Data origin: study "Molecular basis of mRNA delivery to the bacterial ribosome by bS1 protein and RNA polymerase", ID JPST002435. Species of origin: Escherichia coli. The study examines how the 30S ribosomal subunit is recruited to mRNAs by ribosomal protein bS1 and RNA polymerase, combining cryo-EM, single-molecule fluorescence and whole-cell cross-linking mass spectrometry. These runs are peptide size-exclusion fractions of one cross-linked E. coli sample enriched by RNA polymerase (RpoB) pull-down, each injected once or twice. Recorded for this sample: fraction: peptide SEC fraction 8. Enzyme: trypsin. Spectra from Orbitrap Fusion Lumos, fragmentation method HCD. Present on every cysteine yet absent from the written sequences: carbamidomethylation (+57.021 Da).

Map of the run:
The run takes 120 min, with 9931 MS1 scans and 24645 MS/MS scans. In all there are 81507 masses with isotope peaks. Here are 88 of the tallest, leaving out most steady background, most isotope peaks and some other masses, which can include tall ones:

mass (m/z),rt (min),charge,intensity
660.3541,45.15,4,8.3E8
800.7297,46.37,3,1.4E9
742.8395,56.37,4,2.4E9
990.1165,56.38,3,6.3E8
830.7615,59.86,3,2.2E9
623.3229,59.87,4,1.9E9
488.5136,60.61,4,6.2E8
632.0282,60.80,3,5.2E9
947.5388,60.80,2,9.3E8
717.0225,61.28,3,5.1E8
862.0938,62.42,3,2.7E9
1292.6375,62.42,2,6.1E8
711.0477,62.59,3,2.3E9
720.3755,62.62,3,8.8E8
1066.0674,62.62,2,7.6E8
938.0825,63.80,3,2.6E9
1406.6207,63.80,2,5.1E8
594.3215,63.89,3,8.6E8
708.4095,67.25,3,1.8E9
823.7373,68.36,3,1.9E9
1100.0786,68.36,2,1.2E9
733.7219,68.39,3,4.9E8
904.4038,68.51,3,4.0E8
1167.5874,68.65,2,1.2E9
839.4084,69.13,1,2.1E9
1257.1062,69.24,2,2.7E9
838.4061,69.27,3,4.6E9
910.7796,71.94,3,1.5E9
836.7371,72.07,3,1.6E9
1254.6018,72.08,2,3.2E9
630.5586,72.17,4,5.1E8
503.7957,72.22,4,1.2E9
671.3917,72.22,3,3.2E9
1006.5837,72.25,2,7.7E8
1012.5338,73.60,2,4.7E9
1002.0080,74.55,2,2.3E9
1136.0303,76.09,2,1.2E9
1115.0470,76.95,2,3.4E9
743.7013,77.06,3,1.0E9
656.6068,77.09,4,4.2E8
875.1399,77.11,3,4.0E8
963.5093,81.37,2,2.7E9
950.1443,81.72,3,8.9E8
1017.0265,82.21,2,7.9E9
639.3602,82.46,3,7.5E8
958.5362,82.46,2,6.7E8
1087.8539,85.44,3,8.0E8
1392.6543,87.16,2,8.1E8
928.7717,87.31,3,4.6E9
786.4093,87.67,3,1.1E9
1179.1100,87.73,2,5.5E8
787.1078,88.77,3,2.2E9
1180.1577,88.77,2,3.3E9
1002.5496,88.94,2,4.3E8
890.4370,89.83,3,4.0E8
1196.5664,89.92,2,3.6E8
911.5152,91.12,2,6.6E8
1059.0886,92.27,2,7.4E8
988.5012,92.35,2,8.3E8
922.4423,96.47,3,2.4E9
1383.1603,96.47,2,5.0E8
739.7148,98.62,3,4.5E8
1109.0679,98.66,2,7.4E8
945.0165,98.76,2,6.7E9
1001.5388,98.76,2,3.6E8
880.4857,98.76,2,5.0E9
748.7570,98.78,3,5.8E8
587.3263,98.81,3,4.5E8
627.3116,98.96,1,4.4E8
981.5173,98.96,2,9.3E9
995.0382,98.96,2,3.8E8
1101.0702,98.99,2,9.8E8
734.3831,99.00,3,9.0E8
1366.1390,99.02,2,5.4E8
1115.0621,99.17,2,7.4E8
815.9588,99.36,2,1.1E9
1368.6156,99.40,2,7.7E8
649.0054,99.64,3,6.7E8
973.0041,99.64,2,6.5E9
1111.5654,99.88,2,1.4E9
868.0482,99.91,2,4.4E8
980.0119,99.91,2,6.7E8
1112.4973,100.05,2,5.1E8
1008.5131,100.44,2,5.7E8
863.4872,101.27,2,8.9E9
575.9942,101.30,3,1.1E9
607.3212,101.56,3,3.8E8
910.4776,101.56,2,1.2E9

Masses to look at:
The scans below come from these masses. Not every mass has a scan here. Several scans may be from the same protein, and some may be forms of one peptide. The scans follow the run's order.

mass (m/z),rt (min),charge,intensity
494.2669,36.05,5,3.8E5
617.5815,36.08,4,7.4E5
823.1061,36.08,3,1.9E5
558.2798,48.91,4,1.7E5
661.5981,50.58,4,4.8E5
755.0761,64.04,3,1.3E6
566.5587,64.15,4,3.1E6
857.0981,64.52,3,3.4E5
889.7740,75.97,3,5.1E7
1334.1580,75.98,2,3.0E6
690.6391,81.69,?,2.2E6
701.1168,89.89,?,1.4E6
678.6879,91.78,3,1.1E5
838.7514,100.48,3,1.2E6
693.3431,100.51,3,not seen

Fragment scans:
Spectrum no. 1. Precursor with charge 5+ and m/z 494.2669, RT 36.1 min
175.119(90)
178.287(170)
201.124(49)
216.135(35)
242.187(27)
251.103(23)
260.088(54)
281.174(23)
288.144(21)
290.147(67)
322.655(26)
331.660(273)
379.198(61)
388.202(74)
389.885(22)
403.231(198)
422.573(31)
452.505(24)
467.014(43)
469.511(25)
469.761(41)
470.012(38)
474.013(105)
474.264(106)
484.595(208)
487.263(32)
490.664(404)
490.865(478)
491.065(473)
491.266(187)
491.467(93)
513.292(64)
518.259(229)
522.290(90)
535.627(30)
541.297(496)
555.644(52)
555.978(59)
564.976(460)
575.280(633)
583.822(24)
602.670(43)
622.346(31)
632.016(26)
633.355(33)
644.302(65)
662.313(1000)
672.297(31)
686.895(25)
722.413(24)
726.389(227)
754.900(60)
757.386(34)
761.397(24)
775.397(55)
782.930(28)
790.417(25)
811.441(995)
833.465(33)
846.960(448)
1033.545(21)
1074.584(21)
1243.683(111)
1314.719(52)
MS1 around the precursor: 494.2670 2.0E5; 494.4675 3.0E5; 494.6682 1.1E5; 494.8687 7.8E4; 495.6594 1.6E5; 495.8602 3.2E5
Assignments: y1+ = 175.119 | int. IS = 201.124 | int. SK = 216.135 | b2+ = 251.103 | int. SGD = 260.088 | y5++ = 288.144 | y2+ = 290.147 | y6-H2O++ = 322.655 | y6++ = 331.660 | b3+ = 379.198 | y7++ = 388.202 | y3+ = 403.231 | b12+++ = 422.573 | b14+++ = 484.595 | prec-H2O^5 = 490.664 | prec-NH3^5 = 490.865 | prec-NH3^5 isotope = 491.065 | prec-NH3^5 2nd isotope = 491.266 | prec-NH3^5 3rd isotope = 491.467 | y4+ = 518.259 | b15+++ = 522.290 | b16+++ = 541.297 | b17+++ = 564.976 | y5+ = 575.280 | b11++ = 583.822 | b18+++ = 602.670 | b12++ = 633.355 | y6-H2O+ = 644.302 | y6+ = 662.313 | b14++ = 726.389 | y7-H2O+ = 757.386 | y7+ = 775.397 | b15++ = 782.930 | b16++ = 811.441 | b17++ = 846.960
Putative IDs:
- YSKPISGKPHAVADLGALSGDLDR (0.99)

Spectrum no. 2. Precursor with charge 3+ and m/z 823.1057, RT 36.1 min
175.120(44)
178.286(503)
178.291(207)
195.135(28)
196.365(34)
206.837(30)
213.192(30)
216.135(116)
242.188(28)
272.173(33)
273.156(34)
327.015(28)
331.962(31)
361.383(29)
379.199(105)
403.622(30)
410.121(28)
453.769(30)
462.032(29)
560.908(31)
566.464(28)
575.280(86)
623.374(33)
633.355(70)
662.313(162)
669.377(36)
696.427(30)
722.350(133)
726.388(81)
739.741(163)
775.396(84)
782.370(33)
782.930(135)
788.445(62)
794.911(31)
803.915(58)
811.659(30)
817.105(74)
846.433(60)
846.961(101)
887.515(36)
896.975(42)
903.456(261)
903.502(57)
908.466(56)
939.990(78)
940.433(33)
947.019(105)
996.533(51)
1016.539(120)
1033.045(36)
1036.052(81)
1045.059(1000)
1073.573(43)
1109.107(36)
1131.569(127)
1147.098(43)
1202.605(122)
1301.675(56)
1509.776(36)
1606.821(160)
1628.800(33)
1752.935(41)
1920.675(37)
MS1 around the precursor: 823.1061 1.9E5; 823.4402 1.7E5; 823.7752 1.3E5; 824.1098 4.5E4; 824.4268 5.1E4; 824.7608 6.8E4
Same neutral mass as scan 1, at another charge and at about the same time. Recurring here: scan 1's b12++, b14++, b15++, b17++, y1+, y5+, y6+ and y7+.
Assignments: y1+ = 175.120 | int. SK = 216.135 | int. SGK = 273.156 | b3+ = 379.199 | y5+ = 575.280 | b12++ = 633.355 | y6+ = 662.313 | b14++ = 726.388 | y22+++ = 739.741 | y7+ = 775.396 | b15++ = 782.930 | y16-H2O++ = 794.911 | y16++ = 803.915 | prec-H2O+++ = 817.105 | y8+ = 846.433 | b17++ = 846.961 | y9+ = 903.456 | b18++ = 903.502 | y19++ = 939.990 | b19++ = 947.019 | y20++ = 996.533 | y10+ = 1016.539 | b21++ = 1033.045 | y21-H2O++ = 1036.052 | y21++ = 1045.059 | y22++ = 1109.107 | y11+ = 1131.569 | b23++ = 1147.098 | y12+ = 1202.605 | y13+ = 1301.675 | y15+ = 1509.776 | y16+ = 1606.821
Putative IDs:
- YSKPISGKPHAVADLGALSGDLDR (0.99)

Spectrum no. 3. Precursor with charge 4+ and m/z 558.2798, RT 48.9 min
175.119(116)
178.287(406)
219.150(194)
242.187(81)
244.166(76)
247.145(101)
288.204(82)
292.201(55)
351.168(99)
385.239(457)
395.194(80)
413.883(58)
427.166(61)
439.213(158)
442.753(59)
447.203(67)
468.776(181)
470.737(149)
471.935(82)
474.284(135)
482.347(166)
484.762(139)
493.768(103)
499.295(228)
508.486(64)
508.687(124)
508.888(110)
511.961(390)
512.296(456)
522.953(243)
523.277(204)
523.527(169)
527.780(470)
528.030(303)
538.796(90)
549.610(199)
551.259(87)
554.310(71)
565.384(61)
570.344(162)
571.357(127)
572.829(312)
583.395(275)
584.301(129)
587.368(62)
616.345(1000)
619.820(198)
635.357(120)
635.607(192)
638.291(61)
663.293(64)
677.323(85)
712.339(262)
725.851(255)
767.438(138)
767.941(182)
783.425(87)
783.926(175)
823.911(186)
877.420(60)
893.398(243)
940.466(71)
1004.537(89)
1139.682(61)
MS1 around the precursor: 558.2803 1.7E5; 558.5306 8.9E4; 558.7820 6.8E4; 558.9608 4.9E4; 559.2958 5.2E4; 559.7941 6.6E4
Assignments: y1+ = 175.119 | y8++ = 447.203 | b8++ = 470.737 | b10++ = 584.301 | b11++ = 619.820 | y6+ = 677.323 | y8+ = 893.398 | b8+ = 940.466
Putative IDs:
- RHDEIFAAINAVSESDAQTR (0.90)

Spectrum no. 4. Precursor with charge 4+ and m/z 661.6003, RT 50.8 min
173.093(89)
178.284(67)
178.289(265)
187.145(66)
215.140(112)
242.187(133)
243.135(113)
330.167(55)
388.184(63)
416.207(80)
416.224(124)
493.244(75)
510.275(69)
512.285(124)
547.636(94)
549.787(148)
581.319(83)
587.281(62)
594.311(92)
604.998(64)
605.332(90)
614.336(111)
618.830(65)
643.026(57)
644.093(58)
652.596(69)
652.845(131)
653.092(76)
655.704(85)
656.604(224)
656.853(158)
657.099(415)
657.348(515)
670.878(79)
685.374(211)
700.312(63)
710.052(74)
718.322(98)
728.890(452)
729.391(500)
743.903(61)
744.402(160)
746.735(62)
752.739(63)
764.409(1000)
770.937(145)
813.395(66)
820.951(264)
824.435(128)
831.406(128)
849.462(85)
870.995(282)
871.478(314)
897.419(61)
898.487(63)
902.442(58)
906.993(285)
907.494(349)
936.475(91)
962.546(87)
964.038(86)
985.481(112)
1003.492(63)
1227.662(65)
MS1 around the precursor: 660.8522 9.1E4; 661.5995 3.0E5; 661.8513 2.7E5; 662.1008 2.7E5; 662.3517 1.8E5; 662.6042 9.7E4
Assignments: b2+ = 173.093 | int. TI-CO = 187.145 | int. TI = 215.140 | b4+ = 388.184 | y5+ = 512.285 | y16+++ = 547.636 | y17+++ = 581.319 | b6+ = 587.281 | y18+++ = 604.998 | y18+++ isotope = 605.332 | prec-H2O++++ = 657.099 | prec-NH3++++ = 657.348 | y13++ = 685.374 | b7-H2O+ = 700.312 | y21+++ = 710.052 | b7+ = 718.322 | y14++ = 728.890 | y14++ isotope = 729.391 | y22+++ = 752.739 | y15++ = 764.409 | b8-H2O+ = 813.395 | y16++ = 820.951 | y24+++ = 824.435 | b8+ = 831.406 | y8+ = 849.462 | y17++ = 871.478 | y18-NH3++ = 898.487 | b9+ = 902.442 | y18++ = 906.993 | y18++ isotope = 907.494 | y9+ = 962.546 | b10-H2O+ = 985.481 | b10+ = 1003.492
Putative IDs:
- ATNTQAMIATIASGNVHIISHPGNPK (0.99)

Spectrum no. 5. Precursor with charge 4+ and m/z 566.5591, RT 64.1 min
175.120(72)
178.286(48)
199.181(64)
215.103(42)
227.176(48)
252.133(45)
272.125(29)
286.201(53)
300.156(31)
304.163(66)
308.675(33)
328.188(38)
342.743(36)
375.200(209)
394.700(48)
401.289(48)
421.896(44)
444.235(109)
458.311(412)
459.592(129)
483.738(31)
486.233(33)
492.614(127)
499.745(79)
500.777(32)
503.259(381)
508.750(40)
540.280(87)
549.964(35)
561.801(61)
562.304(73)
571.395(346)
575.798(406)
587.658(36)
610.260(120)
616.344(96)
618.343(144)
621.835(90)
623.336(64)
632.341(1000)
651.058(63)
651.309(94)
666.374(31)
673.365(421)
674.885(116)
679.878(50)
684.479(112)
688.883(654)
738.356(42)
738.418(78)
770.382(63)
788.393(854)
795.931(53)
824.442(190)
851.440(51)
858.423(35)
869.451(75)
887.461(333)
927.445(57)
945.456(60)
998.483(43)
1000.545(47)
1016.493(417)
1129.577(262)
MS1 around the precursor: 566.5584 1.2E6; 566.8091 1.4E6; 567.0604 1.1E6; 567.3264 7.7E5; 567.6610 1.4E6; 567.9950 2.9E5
Assignments: y1+ = 175.120 | int. LL-CO = 199.181 | int. VD = 215.103 | int. LL = 227.176 | y4++ = 252.133 | int. VDG = 272.125 | int. DLA = 300.156 | y2+ = 304.163 | y5++ = 308.675 | int. LVD = 328.188 | y3+ = 375.200 | y7++ = 394.700 | b12+++ = 421.896 | y8++ = 444.235 | b13+++ = 459.592 | b9++ = 483.738 | y4-NH3+ = 486.233 | b14+++ = 492.614 | y9++ = 500.777 | y4+ = 503.259 | b10++ = 540.280 | b16+++ = 549.964 | prec-NH3++++ = 562.304 | b11++ = 575.798 | b17+++ = 587.658 | b6+ = 610.260 | y5+ = 616.344 | b12-H2O++ = 623.336 | b12++ = 632.341 | y6+ = 673.365 | b13-H2O++ = 679.878 | b13++ = 688.883 | b7+ = 738.356 | b14++ = 738.418 | y7-H2O+ = 770.382 | y7+ = 788.393 | b15++ = 795.931 | b16++ = 824.442 | b8+ = 851.440 | y8-H2O+ = 869.451 | y8+ = 887.461 | y9+ = 1000.545
Putative IDs:
- HGTQGEKLDLALLVDGLQAER (0.99)
Probable second peptide in the scan: KGELTVDDSAIIGIIR, charge 3, m/z 567.33; its peaks: y3+ = 401.289 | y4+ = 458.311 | y5+ = 571.395 | y6+ = 684.479 | b8+ = 858.423 | b9+ = 945.456 | b10+ = 1016.493 | b11+ = 1129.577

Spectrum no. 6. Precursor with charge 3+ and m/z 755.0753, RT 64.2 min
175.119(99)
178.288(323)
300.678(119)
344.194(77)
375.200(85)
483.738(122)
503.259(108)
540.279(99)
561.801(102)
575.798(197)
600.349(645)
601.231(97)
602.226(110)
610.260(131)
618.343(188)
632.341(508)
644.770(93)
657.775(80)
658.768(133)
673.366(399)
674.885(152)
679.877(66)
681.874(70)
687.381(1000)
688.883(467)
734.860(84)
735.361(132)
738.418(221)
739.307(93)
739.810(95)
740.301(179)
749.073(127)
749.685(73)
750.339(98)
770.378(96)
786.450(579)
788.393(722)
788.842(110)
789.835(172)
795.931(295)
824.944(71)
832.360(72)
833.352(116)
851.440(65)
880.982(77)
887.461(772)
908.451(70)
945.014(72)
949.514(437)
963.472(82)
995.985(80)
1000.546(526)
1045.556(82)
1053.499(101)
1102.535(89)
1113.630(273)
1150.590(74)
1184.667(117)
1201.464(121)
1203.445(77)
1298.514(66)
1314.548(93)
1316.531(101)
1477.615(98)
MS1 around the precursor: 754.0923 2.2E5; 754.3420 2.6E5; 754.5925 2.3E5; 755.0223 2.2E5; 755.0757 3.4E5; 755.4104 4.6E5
Same neutral mass as scan 5, at another charge and at about the same time. The peaks in common include that scan's b15++, y1+, y3+, y4+, y6+, y7+, y8+ and y9+.
Assignments: y1+ = 175.119 | y3+ = 375.200 | b9++ = 483.738 | y4+ = 503.259 | b10++ = 540.279 | b11++ = 575.798 | b6+ = 610.260 | b12++ = 632.341 | y6+ = 673.366 | b13-H2O++ = 679.877 | b13++ = 688.883 | b14++ = 738.418 | prec-H2O+++ = 749.073 | y7-H2O+ = 770.378 | y7+ = 788.393 | b15++ = 795.931 | b8+ = 851.440 | b17++ = 880.982 | y8+ = 887.461 | b18++ = 945.014 | y9+ = 1000.546 | y10+ = 1113.630 | b11+ = 1150.590 | y11+ = 1184.667
Putative IDs:
- HGTQGEKLDLALLVDGLQAER (0.99)

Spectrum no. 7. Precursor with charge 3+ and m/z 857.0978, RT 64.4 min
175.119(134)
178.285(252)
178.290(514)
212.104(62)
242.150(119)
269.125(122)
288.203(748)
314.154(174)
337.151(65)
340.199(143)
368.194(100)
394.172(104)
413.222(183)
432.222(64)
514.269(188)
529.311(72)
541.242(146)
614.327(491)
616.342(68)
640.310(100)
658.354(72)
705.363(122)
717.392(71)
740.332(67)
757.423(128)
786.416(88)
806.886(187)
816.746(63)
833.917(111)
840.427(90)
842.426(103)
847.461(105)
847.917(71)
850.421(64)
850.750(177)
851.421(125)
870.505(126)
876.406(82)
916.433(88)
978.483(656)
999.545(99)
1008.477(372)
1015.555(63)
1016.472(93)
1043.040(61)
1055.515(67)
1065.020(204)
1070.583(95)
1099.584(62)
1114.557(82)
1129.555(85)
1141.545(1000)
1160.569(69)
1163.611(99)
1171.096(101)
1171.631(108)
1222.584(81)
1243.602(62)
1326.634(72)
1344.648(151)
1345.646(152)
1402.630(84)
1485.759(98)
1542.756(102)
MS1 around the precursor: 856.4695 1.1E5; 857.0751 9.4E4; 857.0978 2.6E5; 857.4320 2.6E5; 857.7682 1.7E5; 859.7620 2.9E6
Assignments: -
Putative IDs: no peptide assigned

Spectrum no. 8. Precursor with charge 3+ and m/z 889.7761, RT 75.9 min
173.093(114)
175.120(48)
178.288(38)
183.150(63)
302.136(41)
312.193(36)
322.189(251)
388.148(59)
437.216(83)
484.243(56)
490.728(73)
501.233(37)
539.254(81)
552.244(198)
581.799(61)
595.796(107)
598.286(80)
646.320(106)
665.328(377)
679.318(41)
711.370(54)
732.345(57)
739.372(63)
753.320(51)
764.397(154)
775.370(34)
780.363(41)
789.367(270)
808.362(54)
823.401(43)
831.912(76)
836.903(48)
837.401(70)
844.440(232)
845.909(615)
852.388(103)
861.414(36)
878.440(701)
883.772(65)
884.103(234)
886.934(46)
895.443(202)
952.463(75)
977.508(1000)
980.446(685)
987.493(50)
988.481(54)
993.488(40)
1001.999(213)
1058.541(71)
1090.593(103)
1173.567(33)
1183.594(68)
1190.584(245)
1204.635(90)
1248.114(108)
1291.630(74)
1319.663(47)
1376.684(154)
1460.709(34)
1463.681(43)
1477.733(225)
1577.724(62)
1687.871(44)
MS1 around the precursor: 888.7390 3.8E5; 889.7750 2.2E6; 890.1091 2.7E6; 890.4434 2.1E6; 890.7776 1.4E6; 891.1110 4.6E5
Assignments: b2+ = 173.093 | y1+ = 175.120 | b3+ = 302.136 | int. PIT = 312.193 | y2+ = 322.189 | int. TGDN = 388.148 | y3+ = 437.216 | int. PITGD = 484.243 | b10++ = 490.728 | b11++ = 539.254 | y4+ = 552.244 | b12++ = 595.796 | int. PITGDN = 598.286 | b13++ = 646.320 | y5+ = 665.328 | b15++ = 732.345 | y13++ = 739.372 | b8+ = 753.320 | y6+ = 764.397 | b16-H2O++ = 780.363 | b16++ = 789.367 | b17-H2O++ = 836.903 | b17-NH3++ = 837.401 | y15++ = 844.440 | b17++ = 845.909 | b9+ = 852.388 | y7-NH3+ = 861.414 | y7+ = 878.440 | prec-H2O+++ = 883.772 | prec-NH3+++ = 884.103 | b18-NH3++ = 886.934 | b18++ = 895.443 | b19++ = 952.463 | y8+ = 977.508 | b10+ = 980.446 | b20-NH3++ = 993.488 | b20++ = 1001.999 | b21++ = 1058.541 | y9+ = 1090.593 | b23++ = 1173.567 | y22++ = 1183.594 | b12+ = 1190.584 | y10+ = 1204.635 | y23++ = 1248.114 | b13+ = 1291.630 | y11+ = 1319.663 | y12+ = 1376.684 | y13-NH3+ = 1460.709 | b15+ = 1463.681 | y13+ = 1477.733 | b16+ = 1577.724 | y15+ = 1687.871
Putative IDs:
- TAEGGAEHVQPITGDNIVNVLDDFR (0.99)

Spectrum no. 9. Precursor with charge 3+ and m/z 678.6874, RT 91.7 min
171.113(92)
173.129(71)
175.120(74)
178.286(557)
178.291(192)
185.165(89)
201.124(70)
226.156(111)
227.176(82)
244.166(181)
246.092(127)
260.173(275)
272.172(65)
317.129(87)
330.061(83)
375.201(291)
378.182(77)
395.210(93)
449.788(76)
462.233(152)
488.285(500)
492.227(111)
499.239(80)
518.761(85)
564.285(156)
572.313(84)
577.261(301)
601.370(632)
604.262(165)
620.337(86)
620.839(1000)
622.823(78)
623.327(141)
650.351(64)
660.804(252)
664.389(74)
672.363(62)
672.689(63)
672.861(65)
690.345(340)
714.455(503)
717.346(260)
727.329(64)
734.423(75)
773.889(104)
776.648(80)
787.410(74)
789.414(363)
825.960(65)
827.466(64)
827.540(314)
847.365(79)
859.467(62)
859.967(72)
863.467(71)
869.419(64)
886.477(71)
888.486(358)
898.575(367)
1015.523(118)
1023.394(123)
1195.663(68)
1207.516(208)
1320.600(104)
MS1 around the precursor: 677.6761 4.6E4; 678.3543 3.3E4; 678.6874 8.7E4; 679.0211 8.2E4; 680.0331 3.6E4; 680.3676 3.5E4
Assignments: y1+ = 175.120 | b2+ = 246.092 | b3+ = 317.129 | y3+ = 375.201 | y8++ = 449.788 | y4+ = 488.285 | y5+ = 601.370 | prec-H2O+++ = 672.689 | y6+ = 714.455 | y7+ = 827.540 | y16++ = 859.467 | y16++ isotope = 859.967 | y17-NH3++ = 886.477 | y8+ = 898.575 | b10+ = 1023.394 | b12+ = 1207.516 | b13+ = 1320.600
Putative IDs:
- NMATGASTCELAILLID(+14.02)AR (0.45)
- NMATGASTCELAILLIDAR(+14.02) (0.35)

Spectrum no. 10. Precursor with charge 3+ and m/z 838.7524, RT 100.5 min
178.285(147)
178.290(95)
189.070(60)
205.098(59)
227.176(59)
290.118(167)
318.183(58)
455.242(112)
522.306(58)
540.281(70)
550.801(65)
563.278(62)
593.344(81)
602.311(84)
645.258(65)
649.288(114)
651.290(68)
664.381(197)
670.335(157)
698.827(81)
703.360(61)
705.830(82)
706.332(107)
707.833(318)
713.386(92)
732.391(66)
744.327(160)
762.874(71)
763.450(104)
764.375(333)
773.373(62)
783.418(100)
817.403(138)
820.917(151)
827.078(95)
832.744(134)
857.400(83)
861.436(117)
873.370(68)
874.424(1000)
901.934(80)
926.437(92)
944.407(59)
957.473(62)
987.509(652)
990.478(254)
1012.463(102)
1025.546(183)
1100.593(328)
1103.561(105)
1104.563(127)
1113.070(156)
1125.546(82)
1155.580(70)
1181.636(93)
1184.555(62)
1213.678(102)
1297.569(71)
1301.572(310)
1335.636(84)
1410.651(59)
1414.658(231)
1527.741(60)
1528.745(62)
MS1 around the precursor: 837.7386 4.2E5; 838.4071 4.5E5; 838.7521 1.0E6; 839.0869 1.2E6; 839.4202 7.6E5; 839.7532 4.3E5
Assignments: b2+ = 189.070 | y1+ = 205.098 | int. II = 227.176 | b3+ = 290.118 | y2+ = 318.183 | y3+ = 455.242 | y9++ = 550.801 | y4+ = 602.311 | b6+ = 645.258 | y5+ = 703.360 | b7+ = 744.327 | y6+ = 817.403 | prec-H2O+++ = 832.744 | y7-NH3+ = 857.400 | b8+ = 873.370 | y7+ = 874.424 | b9+ = 944.407 | y8+ = 987.509 | y9+ = 1100.593 | y20-NH3++ = 1104.563 | y20++ = 1113.070 | b22++ = 1155.580 | y10+ = 1213.678 | b13+ = 1301.572 | b14+ = 1414.658 | b15+ = 1527.741 | b15+ isotope = 1528.745
Putative IDs:
- GMTPEEVEATGAQIILGNTFHLW (0.99)

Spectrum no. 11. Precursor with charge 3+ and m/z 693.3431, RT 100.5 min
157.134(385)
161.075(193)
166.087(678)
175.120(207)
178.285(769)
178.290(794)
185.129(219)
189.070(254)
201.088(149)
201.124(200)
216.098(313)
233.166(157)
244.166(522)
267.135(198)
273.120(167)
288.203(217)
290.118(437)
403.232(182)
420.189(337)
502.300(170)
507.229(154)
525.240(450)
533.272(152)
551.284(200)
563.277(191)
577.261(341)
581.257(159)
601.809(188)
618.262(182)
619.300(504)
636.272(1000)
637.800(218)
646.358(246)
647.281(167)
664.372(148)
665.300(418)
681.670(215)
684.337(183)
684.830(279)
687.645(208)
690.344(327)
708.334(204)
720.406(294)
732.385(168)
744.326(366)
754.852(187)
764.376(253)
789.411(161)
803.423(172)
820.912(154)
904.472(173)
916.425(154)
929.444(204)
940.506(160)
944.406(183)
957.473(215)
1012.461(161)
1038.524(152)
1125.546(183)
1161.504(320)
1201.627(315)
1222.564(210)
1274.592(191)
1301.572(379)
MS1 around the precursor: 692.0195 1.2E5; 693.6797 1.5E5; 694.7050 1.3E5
Relative to scan 10, the neutral mass is about 436.23 Da lighter. The peaks in common include scan 10's b2+, b3+, b7+, b9+ and b13+. Shifted by that mass: that scan's y4+ to 166.087 (y1+ here), y5+ to 267.135 (y2+ here), y8+ to 551.284 (y5+ here), y9+ to 664.372 (y6+ here).
Assignments: a2+ = 161.075 | y1+ = 166.087 | b2+ = 189.070 | y2+ = 267.135 | int. GNT = 273.120 | b3+ = 290.118 | y4-H2O+ = 420.189 | y5-H2O+ = 533.272 | y5+ = 551.284 | y6-H2O+ = 646.358 | y6+ = 664.372 | b7+ = 744.326 | b9+ = 944.406 | b13+ = 1301.572
Putative IDs:
- GMTPEEVEATGAQIILGNTF (0.90)

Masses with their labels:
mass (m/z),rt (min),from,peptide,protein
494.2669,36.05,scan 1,YSKPISGKPHAVADLGALSGDLDR,fabY
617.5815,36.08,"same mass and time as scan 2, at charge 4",YSKPISGKPHAVADLGALSGDLDR,fabY
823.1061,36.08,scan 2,YSKPISGKPHAVADLGALSGDLDR,fabY
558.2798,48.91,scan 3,RHDEIFAAINAVSESDAQTR,ybfF
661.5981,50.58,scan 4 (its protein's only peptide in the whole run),ATNTQAMIATIASGNVHIISHPGNPK,ycdX (rests on one peptide)
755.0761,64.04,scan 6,HGTQGEKLDLALLVDGLQAER,cysN
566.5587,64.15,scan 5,HGTQGEKLDLALLVDGLQAER,cysN
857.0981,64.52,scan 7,unknown,-
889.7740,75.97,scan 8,TAEGGAEHVQPITGDNIVNVLDDFR,yfiF
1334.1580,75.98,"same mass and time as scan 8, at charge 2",TAEGGAEHVQPITGDNIVNVLDDFR,yfiF
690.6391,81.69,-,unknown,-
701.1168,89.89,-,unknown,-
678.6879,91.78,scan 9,NMATGASTCELAILLID(+14.02)AR (only a guess),"cysN, if the peptide is right"
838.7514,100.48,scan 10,GMTPEEVEATGAQIILGNTFHLW,tgt
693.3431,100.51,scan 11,GMTPEEVEATGAQIILGNTF,tgt

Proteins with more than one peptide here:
- Scans 10 and 11: 2 peptides of Queuine tRNA-ribosyltransferase (tgt, P0A849). These scans cover residues 40-62 of its 375 residues.